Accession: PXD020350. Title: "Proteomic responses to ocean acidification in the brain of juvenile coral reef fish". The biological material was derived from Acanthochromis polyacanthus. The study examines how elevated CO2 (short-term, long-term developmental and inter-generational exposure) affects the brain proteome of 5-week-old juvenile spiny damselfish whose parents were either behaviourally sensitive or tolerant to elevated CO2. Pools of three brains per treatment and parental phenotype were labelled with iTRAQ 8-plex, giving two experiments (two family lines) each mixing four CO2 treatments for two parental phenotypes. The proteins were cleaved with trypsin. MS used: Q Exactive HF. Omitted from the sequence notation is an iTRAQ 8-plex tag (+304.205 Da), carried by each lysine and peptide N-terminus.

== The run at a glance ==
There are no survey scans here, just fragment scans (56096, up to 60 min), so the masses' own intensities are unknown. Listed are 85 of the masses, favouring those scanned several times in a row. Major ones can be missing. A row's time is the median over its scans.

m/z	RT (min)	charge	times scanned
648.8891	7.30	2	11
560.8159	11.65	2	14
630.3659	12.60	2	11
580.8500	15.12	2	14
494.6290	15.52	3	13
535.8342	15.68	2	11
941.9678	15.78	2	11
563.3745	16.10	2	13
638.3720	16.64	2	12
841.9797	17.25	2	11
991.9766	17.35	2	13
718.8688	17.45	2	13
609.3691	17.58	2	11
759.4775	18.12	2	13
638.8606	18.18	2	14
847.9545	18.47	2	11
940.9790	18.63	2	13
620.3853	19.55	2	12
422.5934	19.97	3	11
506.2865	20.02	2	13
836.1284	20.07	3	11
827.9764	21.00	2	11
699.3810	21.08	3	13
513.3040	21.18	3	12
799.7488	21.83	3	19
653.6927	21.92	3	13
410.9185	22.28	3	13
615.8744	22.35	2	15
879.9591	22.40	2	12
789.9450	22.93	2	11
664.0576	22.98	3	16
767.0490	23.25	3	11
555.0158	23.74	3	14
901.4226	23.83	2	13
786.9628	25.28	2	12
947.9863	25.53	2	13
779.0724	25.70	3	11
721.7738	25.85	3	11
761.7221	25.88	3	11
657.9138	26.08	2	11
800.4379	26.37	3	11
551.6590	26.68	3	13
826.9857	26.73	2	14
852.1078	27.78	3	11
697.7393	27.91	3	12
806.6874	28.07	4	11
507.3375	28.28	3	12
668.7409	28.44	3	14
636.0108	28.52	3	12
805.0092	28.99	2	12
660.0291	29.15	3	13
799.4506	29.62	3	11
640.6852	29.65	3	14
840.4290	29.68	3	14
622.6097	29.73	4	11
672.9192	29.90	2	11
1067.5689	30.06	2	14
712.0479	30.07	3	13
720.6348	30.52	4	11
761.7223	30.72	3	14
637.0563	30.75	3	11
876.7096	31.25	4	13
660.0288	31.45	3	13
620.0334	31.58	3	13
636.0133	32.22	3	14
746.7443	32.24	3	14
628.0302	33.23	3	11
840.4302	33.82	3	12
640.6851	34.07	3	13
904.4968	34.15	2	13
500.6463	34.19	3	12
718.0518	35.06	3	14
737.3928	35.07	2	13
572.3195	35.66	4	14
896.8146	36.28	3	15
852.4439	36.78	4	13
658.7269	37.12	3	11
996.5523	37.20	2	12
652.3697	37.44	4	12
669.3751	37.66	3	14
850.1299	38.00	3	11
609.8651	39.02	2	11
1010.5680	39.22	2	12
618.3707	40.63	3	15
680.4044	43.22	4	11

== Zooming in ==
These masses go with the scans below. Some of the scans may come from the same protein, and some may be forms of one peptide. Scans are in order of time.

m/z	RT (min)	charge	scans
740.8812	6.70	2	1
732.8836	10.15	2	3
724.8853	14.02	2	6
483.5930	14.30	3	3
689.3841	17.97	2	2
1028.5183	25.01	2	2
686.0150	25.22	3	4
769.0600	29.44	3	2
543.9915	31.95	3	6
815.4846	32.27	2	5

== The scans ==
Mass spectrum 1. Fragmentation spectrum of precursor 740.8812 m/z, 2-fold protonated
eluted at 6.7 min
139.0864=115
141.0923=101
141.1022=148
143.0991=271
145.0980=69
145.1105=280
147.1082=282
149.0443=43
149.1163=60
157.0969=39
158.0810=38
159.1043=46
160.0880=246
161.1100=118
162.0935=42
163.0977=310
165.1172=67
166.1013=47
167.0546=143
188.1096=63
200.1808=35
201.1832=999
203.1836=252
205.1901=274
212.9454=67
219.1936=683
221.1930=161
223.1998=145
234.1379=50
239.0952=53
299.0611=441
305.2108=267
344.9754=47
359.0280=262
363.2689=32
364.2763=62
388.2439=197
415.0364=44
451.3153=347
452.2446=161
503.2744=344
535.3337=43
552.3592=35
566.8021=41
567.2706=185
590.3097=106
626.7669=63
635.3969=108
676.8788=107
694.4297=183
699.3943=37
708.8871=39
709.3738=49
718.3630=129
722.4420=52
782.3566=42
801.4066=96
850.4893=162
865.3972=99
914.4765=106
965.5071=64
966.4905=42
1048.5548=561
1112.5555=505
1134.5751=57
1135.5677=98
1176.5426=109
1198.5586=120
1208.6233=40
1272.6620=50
Assigned peaks:
451.32  y1
503.27  b2-CH4SO
305.21  whole tag
567.27  b2
850.49  y5-CH4SO
452.24  b1
718.36  b4-CH4SO
635.40  y3-CH4SO
914.48  y5
865.40  b5-CH4SO
965.51  y6-CH4SO
535.33  y2-NH3
782.36  b4
699.39  y3
552.36  y2
Sequences that fit: {"M[Oxidation]DSQM[Oxidation]TK": "90%"}
Protein: Syntaxin-1B (A0A3Q1HTA1)

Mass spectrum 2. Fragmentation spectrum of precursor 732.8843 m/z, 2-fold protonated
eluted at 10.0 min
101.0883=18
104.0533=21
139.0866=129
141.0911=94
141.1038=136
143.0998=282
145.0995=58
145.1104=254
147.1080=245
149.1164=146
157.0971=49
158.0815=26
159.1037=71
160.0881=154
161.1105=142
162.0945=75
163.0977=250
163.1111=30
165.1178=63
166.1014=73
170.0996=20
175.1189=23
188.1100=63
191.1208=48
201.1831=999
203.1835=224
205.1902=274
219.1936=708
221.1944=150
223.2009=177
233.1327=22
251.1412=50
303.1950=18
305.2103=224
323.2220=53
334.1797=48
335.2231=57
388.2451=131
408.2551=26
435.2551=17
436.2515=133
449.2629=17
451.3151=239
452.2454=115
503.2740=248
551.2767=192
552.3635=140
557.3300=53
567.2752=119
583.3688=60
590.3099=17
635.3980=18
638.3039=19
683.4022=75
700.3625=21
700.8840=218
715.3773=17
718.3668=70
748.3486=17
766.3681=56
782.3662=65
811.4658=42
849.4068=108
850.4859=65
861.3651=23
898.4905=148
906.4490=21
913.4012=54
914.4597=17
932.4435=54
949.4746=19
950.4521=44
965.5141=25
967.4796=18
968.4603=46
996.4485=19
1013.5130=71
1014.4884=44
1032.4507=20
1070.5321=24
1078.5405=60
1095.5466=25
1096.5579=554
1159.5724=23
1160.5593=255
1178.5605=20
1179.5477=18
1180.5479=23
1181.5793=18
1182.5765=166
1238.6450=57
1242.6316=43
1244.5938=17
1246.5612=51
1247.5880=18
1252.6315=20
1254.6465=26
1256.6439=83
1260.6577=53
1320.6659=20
Against scan 1, this peptide measures about 15.99 Da lighter. Shared peaks include scan 1's b1, b2, b4, y1 and y2. Shifted by that mass: that scan's y3 to 683.40, y5 to 898.49.
Assigned peaks:
503.27  b2-CH4SO
451.32  y1
305.21  whole tag
700.88  precursor-CH4SO 2+
898.49  y5
552.36  y2
567.28  b2
452.25  b1
849.41  b5-CH4SO
683.40  y3
1013.51  y6
718.37  b4-CH4SO
782.37  b4
913.40  b5
950.45  b6-CH4SO
811.47  y4
104.05  immonium M
590.31  b3-CH4SO
Sequences that fit: {"M[Oxidation]DSQMTK": "90%"}
Protein: Syntaxin-1B (A0A3Q1HTA1)

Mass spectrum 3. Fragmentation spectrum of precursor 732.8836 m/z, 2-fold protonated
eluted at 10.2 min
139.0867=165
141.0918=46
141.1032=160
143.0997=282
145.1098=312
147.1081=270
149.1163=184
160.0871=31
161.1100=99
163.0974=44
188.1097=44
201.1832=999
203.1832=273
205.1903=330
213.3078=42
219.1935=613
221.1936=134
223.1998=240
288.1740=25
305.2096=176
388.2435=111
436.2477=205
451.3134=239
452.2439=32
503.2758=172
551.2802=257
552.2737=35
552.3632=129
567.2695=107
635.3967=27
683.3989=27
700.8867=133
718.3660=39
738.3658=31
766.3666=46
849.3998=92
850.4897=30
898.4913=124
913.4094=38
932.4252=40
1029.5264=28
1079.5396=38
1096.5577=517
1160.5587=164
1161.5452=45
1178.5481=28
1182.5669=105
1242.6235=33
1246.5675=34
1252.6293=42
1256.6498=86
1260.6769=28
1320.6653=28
The same precursor as scan 2 and at about the same time. The peaks in common include scan 2's b1, b2, y1, y2, y3 and y5.
Assigned peaks:
451.31  y1
305.21  whole tag
503.28  b2-CH4SO
552.36  y2
898.49  y5
567.27  b2
849.40  b5-CH4SO
452.24  b1
683.40  y3
Sequences that fit: {"M[Oxidation]DSQMTK": "60%", "MDSQM[Oxidation]TK": "30%"}
Protein: Syntaxin-1B (A0A3Q1HTA1)

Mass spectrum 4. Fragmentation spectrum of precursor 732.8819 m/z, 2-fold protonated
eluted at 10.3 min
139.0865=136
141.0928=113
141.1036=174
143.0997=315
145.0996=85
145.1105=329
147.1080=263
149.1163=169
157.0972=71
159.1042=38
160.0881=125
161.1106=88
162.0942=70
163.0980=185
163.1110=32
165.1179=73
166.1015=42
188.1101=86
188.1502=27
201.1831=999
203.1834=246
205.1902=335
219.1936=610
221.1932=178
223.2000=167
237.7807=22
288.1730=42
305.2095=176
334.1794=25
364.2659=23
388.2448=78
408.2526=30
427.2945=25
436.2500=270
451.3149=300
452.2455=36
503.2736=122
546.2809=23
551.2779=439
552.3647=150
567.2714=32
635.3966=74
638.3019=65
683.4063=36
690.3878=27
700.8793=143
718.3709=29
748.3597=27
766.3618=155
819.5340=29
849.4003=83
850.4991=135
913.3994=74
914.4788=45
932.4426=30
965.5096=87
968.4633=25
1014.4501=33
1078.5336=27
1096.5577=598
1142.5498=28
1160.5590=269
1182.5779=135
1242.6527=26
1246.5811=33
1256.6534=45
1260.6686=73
The same precursor as scan 2 and at about the same time. A modification may sit on another residue here, which would move the fragments between the two sites. The peaks in common include that scan's b5, y1 and y2.
Assigned peaks:
551.28  b2
451.31  y1
436.25  b1
305.21  whole tag
766.36  b4
552.36  y2
700.88  precursor-CH4SO 2+
965.51  y6-CH4SO
849.40  b5-CH4SO
635.40  y3-CH4SO
913.40  b5
638.30  b3
914.48  y5
1014.45  b6
408.25  a1
748.36  b4-H2O
Sequences that fit: {"MDSQM[Oxidation]TK": "99%"}
Protein: Syntaxin-1B (A0A3Q1HTA1)

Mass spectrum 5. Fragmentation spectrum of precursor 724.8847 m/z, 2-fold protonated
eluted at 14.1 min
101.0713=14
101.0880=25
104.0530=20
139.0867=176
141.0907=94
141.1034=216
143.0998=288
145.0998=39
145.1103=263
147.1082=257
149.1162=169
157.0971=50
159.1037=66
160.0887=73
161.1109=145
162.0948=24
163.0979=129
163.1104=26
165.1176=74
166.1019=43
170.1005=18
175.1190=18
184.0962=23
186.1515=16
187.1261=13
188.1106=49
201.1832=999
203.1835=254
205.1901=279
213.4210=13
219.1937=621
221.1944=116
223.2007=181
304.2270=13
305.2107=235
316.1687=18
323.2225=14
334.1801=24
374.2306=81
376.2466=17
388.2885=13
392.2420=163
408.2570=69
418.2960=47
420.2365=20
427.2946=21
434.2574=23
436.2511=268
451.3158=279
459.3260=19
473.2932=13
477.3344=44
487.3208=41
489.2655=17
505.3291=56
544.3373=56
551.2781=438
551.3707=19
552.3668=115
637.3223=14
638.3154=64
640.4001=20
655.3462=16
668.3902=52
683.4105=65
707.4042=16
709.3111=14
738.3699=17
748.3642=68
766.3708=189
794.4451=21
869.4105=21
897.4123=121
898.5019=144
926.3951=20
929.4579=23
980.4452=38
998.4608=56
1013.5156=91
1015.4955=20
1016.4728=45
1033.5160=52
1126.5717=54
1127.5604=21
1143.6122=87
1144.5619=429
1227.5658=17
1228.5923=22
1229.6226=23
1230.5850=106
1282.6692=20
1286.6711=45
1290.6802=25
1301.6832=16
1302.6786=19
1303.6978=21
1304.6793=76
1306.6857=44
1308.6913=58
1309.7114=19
Relative to scan 4, the neutral mass is about 15.99 Da lighter. The peaks in common include scan 4's b1, b2, b3, b4, y1 and y2. Moved by the same mass: that scan's b5 to 897.41, b6 to 998.46, y5 to 898.50.
Assigned peaks:
551.28  b2
451.32  y1
436.25  b1
305.21  whole tag
766.37  b4
898.50  y5
897.41  b5
552.37  y2
1013.52  y6
408.26  a1
748.36  b4-H2O
683.41  y3
638.32  b3
998.46  b6
980.45  b6-H2O
794.45  y4-NH3
104.05  immonium M
101.07  immonium Q
Sequences that fit: {"MDSQMTK": "99%"}
Protein: Syntaxin-1B (A0A3Q1HTA1)

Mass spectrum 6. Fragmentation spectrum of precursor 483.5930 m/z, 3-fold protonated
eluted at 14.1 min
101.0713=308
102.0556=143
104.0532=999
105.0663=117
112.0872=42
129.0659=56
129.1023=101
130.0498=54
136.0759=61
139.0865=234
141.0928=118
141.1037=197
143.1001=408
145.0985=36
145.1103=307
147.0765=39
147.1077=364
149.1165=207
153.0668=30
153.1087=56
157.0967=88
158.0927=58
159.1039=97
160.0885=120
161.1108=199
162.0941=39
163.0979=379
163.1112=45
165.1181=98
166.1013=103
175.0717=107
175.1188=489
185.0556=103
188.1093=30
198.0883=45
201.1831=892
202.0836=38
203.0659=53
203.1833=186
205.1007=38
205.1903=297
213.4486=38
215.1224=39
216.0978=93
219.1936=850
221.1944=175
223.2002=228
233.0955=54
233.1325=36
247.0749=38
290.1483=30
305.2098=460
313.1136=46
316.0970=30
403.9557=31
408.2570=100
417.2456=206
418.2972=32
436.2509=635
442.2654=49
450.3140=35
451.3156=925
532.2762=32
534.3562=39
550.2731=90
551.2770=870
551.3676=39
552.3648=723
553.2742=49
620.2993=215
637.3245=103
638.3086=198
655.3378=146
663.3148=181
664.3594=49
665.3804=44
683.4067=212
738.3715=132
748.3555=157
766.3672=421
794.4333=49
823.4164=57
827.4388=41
The same neutral mass as scan 5, at another charge and at about the same time. Recurring here: scan 5's b1, b2, b3, b4, y1, y2 and y3.
Assigned peaks:
104.05  immonium M
451.32  y1
551.28  b2
552.36  y2
436.25  b1
305.21  whole tag
766.37  b4
101.07  immonium Q
620.30  b3-H2O
683.41  y3
638.31  b3
748.36  b4-H2O
738.37  a4
408.26  a1
794.43  y4-NH3
534.36  y2-H2O
Sequences that fit: {"MDSQMTK": "99%"}
Protein: Syntaxin-1B (A0A3Q1HTA1)

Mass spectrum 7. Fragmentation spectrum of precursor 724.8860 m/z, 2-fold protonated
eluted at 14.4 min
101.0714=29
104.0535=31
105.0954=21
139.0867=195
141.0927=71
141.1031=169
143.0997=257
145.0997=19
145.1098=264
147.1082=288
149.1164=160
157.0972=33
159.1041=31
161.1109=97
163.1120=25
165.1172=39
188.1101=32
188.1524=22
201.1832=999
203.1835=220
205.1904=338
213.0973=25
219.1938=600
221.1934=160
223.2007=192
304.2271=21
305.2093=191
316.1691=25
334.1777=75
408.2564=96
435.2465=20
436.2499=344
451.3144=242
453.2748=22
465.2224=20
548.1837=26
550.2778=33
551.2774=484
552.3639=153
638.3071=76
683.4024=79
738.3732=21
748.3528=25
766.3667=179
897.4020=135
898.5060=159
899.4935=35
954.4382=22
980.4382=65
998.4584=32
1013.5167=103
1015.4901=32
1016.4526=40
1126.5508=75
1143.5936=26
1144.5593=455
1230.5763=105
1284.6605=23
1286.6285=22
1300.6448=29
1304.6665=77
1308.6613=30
The same neutral mass as scan 6, in a different charge state and at about the same time. Shared peaks include that scan's b1, b2, b3, b4, y1, y2 and y3.
Assigned peaks:
551.28  b2
436.25  b1
451.31  y1
305.21  whole tag
766.37  b4
552.36  y2
897.40  b5
1013.52  y6
408.26  a1
683.40  y3
638.31  b3
980.44  b6-H2O
998.46  b6
104.05  immonium M
101.07  immonium Q
748.35  b4-H2O
738.37  a4
Sequences that fit: {"MDSQMTK": "99%"}
Protein: Syntaxin-1B (A0A3Q1HTA1)

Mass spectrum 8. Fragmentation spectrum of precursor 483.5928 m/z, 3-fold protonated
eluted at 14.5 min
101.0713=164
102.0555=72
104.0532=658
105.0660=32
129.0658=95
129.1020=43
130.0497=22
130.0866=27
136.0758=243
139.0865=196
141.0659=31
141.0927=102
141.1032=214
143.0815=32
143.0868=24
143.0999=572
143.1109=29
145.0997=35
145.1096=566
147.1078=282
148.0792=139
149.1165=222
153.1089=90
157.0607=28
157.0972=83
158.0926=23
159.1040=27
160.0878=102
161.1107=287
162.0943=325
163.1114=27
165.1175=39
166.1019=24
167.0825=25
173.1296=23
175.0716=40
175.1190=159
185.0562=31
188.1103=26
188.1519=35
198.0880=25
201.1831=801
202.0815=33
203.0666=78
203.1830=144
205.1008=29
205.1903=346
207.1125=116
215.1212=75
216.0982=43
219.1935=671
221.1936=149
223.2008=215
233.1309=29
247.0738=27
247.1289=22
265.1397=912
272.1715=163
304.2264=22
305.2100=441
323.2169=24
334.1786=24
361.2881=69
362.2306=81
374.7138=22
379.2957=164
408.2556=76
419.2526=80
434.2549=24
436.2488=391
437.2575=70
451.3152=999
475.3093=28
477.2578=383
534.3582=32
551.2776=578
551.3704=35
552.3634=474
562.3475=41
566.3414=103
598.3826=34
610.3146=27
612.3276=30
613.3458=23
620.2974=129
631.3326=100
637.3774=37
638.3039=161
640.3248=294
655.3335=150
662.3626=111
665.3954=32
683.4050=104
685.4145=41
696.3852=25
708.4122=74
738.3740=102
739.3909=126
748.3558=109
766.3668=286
The same precursor as scan 6 and at about the same time. Shared peaks include that scan's b1, b2, b3, b4, y1, y2 and y3.
Assigned peaks:
451.32  y1
104.05  immonium M
551.28  b2
552.36  y2
305.21  whole tag
436.25  b1
766.37  b4
101.07  immonium Q
638.30  b3
620.30  b3-H2O
748.36  b4-H2O
683.41  y3
738.37  a4
408.26  a1
534.36  y2-H2O
665.40  y3-H2O
610.31  a3
Sequences that fit: {"MDSQMTK": "99%"}
Protein: Syntaxin-1B (A0A3Q1HTA1)
Probable second peptide in the scan: GDYVAADK (3+, m/z 482.94): b2 477.26, y2 566.34, y3 637.38, b3 640.32, y4 708.41, b4 739.39

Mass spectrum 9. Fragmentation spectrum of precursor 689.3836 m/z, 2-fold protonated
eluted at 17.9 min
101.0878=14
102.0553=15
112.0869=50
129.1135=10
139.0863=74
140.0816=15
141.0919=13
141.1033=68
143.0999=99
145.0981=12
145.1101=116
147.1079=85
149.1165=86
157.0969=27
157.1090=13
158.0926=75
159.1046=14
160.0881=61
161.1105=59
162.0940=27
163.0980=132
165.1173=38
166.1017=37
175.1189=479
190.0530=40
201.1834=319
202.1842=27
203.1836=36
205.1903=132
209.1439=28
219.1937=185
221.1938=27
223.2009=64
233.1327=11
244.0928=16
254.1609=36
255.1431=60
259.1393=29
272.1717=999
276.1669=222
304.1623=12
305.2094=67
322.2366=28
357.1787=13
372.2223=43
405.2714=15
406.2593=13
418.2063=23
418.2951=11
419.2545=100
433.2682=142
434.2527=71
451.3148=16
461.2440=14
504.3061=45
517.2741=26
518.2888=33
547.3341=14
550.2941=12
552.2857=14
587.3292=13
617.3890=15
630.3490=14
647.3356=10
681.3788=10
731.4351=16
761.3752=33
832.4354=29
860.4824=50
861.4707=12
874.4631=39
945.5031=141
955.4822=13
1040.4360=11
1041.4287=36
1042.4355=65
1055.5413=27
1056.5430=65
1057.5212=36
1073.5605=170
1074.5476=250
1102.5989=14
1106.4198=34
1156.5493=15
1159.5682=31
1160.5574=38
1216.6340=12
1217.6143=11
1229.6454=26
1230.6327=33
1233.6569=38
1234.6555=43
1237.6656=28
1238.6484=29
Assigned peaks:
175.12  y1
276.17  y2
433.27  b1
945.50  y8
158.09  y1-NH3
860.48  b5
112.09  immonium R-NH3
504.31  b2
874.46  y7
518.29  y4
761.38  y6
259.14  y2-NH3
731.44  b4
102.06  immonium E
405.27  a1
617.39  b3
1102.60  b7
357.18  internal LNE
157.11  y1-H2O
647.34  y5
129.11  immonium R
Sequences that fit: {"QALNEIETR": "99%"}
Protein: Syntaxin-1B (A0A3Q1HTA1)

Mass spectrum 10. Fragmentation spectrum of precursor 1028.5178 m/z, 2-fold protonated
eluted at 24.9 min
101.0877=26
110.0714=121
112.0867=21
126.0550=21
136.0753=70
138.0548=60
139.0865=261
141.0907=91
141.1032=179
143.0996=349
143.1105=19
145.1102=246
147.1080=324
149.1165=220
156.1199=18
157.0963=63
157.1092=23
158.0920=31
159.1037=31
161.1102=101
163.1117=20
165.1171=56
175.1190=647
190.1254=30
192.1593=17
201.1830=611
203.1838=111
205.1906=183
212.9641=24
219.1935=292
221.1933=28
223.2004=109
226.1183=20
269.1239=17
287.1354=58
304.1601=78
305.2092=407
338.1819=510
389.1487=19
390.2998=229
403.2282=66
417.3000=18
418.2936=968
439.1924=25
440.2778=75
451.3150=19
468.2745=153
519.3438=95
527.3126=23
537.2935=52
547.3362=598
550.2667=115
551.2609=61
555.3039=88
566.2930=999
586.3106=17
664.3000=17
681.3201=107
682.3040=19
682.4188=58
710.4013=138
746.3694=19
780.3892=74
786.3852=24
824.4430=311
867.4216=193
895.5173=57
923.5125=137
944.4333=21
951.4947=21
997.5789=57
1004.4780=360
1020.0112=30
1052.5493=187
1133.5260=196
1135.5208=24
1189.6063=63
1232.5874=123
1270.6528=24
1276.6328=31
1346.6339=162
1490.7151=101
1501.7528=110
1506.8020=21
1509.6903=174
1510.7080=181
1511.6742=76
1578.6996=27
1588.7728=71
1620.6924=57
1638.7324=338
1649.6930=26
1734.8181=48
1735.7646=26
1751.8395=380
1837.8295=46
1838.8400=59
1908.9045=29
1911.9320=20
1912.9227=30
Assigned peaks:
566.29  y4
418.29  b1
175.12  y1
547.34  b2
305.21  whole tag
1004.48  y8
1638.73  y13
824.44  b4
390.30  a1
1133.53  y9
867.42  y7
1052.55  b6
1509.69  y12
1346.63  y11
710.40  b3
923.51  b5
1232.59  y10
110.07  immonium H
681.32  y5
1490.72  b10
519.34  a2
304.16  y2
780.39  y6
136.08  immonium Y
403.23  y3
1189.61  b7
287.14  y2-NH3
895.52  a5
1276.63  b8
158.09  y1-NH3
1020.01  precursor-NH3 2+
439.19  internal HSVD
157.11  y1-H2O
112.09  immonium R-NH3
664.30  y5-NH3
586.31  b7-H2O 2+
Sequences that fit: {"IEYNVEHSVDYVER": "99%"}
Protein: Syntaxin-1B (A0A3Q1HTA1)

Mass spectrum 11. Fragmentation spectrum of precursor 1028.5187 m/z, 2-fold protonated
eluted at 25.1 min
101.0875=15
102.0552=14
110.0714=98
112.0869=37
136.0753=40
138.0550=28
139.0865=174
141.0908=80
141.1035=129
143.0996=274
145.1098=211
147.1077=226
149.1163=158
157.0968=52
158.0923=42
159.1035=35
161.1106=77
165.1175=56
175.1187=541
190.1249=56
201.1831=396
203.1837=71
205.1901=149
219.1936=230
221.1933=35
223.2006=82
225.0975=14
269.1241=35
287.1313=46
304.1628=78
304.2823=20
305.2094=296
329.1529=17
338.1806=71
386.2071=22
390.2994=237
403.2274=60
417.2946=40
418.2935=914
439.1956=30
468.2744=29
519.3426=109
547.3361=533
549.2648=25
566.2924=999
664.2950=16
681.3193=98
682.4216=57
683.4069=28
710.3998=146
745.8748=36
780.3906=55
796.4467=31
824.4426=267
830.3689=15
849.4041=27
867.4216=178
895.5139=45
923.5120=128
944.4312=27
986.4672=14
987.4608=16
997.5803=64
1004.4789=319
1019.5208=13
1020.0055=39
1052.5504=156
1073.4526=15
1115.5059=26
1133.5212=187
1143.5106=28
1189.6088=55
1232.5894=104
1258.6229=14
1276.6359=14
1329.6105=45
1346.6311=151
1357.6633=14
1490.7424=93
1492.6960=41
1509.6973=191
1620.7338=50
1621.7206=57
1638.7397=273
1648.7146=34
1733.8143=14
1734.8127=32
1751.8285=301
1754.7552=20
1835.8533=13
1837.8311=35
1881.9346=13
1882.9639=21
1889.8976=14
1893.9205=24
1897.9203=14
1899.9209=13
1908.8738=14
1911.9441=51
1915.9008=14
The same precursor as scan 10 and at about the same time. Recurring here: scan 10's y6, y7, y8, y9, y10, y11, y12 and y13.
Assigned peaks:
566.29  y4
418.29  b1
175.12  y1
547.34  b2
1004.48  y8
305.21  whole tag
1638.74  y13
824.44  b4
390.30  a1
1509.70  y12
1133.52  y9
867.42  y7
1052.55  b6
1346.63  y11
710.40  b3
923.51  b5
519.34  a2
1232.59  y10
110.07  immonium H
681.32  y5
1490.74  b10
304.16  y2
403.23  y3
1621.72  y13-NH3
1189.61  b7
780.39  y6
1620.73  y13-H2O
287.13  y2-NH3
1329.61  y11-NH3
895.51  a5
158.09  y1-NH3
136.08  immonium Y
1020.01  precursor-NH3 2+
112.09  immonium R-NH3
745.87  b10 2+
796.45  a4
439.20  internal HSVD
849.40  y7-H2O
1115.51  y9-H2O
549.26  y4-NH3
386.21  y3-NH3
987.46  y8-NH3
664.30  y5-NH3
1276.64  b8
102.06  immonium E
1258.62  b8-H2O
225.10  internal HS
986.47  y8-H2O
1881.93  b13
1019.52  precursor-H2O 2+
Sequences that fit: {"IEYNVEHSVDYVER": "99%"}
Protein: Syntaxin-1B (A0A3Q1HTA1)

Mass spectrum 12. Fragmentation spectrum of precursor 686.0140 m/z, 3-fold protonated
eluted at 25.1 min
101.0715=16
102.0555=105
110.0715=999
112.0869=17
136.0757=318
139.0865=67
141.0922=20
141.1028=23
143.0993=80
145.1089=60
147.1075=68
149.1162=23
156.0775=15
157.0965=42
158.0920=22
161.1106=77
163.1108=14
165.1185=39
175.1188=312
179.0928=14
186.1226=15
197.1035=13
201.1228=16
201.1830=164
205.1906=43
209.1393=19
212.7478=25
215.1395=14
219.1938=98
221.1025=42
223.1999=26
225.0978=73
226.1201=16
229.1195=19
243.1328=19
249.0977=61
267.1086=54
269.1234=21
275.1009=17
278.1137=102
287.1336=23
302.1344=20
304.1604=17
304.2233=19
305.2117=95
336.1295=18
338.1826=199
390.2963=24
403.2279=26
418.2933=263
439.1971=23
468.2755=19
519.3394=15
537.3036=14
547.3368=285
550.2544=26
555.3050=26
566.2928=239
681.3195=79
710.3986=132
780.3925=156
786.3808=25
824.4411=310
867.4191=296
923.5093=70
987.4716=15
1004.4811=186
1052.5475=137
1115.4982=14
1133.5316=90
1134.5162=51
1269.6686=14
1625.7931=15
The same neutral mass as scan 10, at another charge and at about the same time. The peaks in common include scan 10's y2, y3, y4, y5, y6, y7, y8 and y9.
Assigned peaks:
110.07  immonium H
136.08  immonium Y
175.12  y1
824.44  b4
867.42  y7
547.34  b2
418.29  b1
566.29  y4
1004.48  y8
780.39  y6
1052.55  b6
710.40  b3
102.06  immonium E
278.11  internal YN
305.21  whole tag
1133.53  y9
681.32  y5
225.10  internal HS
923.51  b5
249.10  internal EH-H2O
267.11  internal EH
403.23  y3
390.30  a1
287.13  y2-NH3
158.09  y1-NH3
302.13  internal SVD
229.12  internal VE
304.16  y2
112.09  immonium R-NH3
201.12  internal VE-CO
519.34  a2
1115.50  y9-H2O
197.10  internal HS-CO
Sequences that fit: {"IEYNVEHSVDYVER": "99%"}
Protein: Syntaxin-1B (A0A3Q1HTA1)

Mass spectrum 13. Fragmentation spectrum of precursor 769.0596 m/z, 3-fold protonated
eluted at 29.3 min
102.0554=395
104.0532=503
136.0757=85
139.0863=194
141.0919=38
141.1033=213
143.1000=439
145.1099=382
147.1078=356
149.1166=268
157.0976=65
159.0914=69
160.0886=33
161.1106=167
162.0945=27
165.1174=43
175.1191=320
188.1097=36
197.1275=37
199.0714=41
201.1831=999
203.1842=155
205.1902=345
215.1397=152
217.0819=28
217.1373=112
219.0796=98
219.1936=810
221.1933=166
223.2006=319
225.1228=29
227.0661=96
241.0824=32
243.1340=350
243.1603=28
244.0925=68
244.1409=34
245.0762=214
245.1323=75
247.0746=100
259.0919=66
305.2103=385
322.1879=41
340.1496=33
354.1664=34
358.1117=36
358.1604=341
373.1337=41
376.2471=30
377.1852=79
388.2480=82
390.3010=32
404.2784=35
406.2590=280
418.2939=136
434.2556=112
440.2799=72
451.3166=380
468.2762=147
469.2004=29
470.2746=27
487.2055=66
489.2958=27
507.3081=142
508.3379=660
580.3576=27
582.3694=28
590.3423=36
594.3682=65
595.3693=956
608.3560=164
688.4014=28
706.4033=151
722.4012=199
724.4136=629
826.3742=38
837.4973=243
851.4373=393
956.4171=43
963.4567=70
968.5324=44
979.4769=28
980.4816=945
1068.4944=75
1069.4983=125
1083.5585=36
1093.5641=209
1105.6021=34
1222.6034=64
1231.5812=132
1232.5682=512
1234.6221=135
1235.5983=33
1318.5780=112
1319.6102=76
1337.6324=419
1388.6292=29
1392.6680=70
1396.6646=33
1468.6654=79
Assigned peaks:
595.37  y3
980.48  b6
508.34  y2
724.41  y4
104.05  immonium M
1337.63  b9
102.06  immonium E
851.44  b5
305.21  whole tag
451.32  y1
358.16  internal LED
406.26  b1
837.50  y5
1093.56  b7
722.40  b4
608.36  b3
706.40  y4-H2O
507.31  b2
1468.67  b10
1319.61  b9-H2O
963.46  b6-NH3
487.21  internal ELED
1222.60  b8
968.53  y6
373.13  internal NEE
590.34  b3-H2O
1083.56  y7
340.15  internal LED-H2O
489.30  b2-H2O
580.36  a3
Sequences that fit: {"TTTNEELEDMLESGK": "99%"}
Protein: Syntaxin-1B (A0A3Q1HTA1)

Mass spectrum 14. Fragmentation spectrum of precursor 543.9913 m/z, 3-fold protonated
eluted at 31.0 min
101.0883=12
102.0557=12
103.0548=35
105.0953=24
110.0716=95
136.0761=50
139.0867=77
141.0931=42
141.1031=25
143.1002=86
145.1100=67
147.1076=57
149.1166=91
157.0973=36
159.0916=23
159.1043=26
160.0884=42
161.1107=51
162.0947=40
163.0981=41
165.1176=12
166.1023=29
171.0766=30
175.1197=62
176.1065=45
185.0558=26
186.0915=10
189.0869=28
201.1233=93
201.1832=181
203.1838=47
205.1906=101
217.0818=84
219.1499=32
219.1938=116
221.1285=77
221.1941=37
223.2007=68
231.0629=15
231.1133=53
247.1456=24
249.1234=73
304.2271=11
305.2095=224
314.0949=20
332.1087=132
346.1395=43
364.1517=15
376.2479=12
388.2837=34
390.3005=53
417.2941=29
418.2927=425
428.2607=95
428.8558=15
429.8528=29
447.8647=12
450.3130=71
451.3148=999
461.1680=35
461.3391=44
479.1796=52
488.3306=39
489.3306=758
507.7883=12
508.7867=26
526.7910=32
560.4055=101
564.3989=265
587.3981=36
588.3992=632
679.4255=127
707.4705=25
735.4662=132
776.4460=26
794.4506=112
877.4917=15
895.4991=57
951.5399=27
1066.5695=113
Assigned peaks:
451.31  y1
489.33  b2
588.40  b3
418.29  b1
564.40  y2
305.21  whole tag
332.11  internal TDD
735.47  b4
679.43  y3
1066.57  b7
794.45  y4
560.41  a3
217.08  internal TD
221.13  internal FT-CO
249.12  internal FT
895.50  y5
390.30  a1
231.11  internal FT-H2O
461.34  a2
189.09  internal TD-CO
951.54  b6
776.45  y4-H2O
707.47  a4
314.09  internal TDD-H2O
877.49  y5-H2O
Sequences that fit: {"LAVFTDDIK": "99%"}
Protein: Syntaxin-1B (A0A3Q1HTA1)

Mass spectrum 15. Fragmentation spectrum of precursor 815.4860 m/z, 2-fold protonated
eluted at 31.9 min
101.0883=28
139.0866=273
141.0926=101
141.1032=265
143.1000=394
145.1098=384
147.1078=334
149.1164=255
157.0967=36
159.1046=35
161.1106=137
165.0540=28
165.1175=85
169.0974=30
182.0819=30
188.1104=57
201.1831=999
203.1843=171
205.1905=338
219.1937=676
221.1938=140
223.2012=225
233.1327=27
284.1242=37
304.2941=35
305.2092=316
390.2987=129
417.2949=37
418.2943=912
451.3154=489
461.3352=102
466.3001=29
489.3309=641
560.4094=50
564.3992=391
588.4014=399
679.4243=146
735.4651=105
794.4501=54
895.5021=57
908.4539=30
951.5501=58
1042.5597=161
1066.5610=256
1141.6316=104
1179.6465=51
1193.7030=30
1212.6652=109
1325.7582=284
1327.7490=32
The same neutral mass as scan 14, at another charge. The peaks in common include that scan's b3, b4, b7, y1, y2, y3, y4 and y5.
Assigned peaks:
418.29  b1
489.33  b2
451.32  y1
588.40  b3
564.40  y2
305.21  whole tag
1066.56  b7
1042.56  y6
679.42  y3
390.30  a1
1212.67  y8
735.47  b4
1141.63  y7
461.34  a2
895.50  y5
794.45  y4
1179.65  b8
560.41  a3
Sequences that fit: {"LAVFTDDIK": "99%"}
Protein: Syntaxin-1B (A0A3Q1HTA1)

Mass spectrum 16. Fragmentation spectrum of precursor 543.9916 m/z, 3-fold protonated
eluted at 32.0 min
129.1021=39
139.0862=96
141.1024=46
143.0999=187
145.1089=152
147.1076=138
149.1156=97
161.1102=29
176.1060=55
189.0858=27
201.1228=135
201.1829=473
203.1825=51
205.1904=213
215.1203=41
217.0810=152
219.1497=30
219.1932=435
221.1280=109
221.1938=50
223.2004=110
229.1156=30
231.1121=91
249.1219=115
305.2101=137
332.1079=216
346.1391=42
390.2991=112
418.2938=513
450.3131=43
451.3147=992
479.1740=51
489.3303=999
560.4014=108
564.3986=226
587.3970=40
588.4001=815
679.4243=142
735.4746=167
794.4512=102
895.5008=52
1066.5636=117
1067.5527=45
Same precursor as scan 14. Shared peaks include scan 14's b2, b3, b7, y1, y2, y3, y4 and y5.
Assigned peaks:
489.33  b2
451.31  y1
588.40  b3
418.29  b1
564.40  y2
332.11  internal TDD
217.08  internal TD
679.42  y3
305.21  whole tag
201.12  internal DI-CO
1066.56  b7
249.12  internal FT
390.30  a1
221.13  internal FT-CO
560.40  a3
794.45  y4
231.11  internal FT-H2O
895.50  y5
479.17  internal FTDD
229.12  internal DI
189.09  internal TD-CO
Sequences that fit: {"LAVFTDDIK": "99%"}
Protein: Syntaxin-1B (A0A3Q1HTA1)

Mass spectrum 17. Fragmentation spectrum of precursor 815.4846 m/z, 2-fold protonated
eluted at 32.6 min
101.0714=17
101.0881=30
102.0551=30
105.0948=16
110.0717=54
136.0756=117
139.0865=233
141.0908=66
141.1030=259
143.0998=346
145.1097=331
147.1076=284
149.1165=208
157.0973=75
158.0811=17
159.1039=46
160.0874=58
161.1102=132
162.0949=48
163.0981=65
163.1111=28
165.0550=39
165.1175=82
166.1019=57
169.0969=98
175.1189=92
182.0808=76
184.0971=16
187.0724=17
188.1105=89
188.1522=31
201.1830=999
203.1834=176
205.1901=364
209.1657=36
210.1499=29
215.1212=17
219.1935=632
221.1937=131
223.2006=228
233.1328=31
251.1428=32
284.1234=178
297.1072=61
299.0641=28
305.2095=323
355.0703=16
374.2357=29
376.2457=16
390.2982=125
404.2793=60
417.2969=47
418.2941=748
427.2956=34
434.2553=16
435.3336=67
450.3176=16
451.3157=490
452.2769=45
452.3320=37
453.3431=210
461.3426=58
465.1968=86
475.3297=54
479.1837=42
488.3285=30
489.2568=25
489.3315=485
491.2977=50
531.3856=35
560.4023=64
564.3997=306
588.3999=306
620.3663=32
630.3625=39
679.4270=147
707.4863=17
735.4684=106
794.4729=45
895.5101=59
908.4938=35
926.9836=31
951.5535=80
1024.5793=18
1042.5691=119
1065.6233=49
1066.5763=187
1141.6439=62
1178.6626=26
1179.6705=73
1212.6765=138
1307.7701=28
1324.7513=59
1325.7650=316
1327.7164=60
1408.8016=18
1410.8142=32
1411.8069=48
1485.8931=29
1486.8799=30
Same neutral mass as scan 16, in a different charge state. Recurring here: scan 16's b1, b2, b3, b7, y1, y2, y3 and y5.
Assigned peaks:
418.29  b1
451.32  y1
489.33  b2
305.21  whole tag
564.40  y2
588.40  b3
1066.58  b7
679.43  y3
1212.68  y8
390.30  a1
1042.57  y6
735.47  b4
951.55  b6
560.40  a3
1141.64  y7
895.51  y5
461.34  a2
Sequences that fit: {"LAVFTDDIK": "99%"}
Protein: Syntaxin-1B (A0A3Q1HTA1)

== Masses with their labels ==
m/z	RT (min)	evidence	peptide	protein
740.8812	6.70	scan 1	M[Oxidation]DSQM[Oxidation]TK	Syntaxin-1B (A0A3Q1HTA1)
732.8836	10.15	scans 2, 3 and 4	MDSQM[Oxidation]TK	Syntaxin-1B (A0A3Q1HTA1)
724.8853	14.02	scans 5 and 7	MDSQMTK	Syntaxin-1B (A0A3Q1HTA1)
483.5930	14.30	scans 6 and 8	MDSQMTK	Syntaxin-1B (A0A3Q1HTA1)
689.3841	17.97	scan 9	QALNEIETR	Syntaxin-1B (A0A3Q1HTA1)
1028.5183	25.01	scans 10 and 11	IEYNVEHSVDYVER	Syntaxin-1B (A0A3Q1HTA1)
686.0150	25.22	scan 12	IEYNVEHSVDYVER	Syntaxin-1B (A0A3Q1HTA1)
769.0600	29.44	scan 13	TTTNEELEDMLESGK	Syntaxin-1B (A0A3Q1HTA1)
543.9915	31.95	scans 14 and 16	LAVFTDDIK	Syntaxin-1B (A0A3Q1HTA1)
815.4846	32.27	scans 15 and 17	LAVFTDDIK	Syntaxin-1B (A0A3Q1HTA1)

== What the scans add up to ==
- Scans 1, 2, 3, 4, 5, 6, 7, 8, 9, 10, 11, 12, 13, 14, 15, 16 and 17: 5 peptides of Syntaxin-1B (A0A3Q1HTA1). These scans cover residues 161-200 and 235-248 of its 291 residues.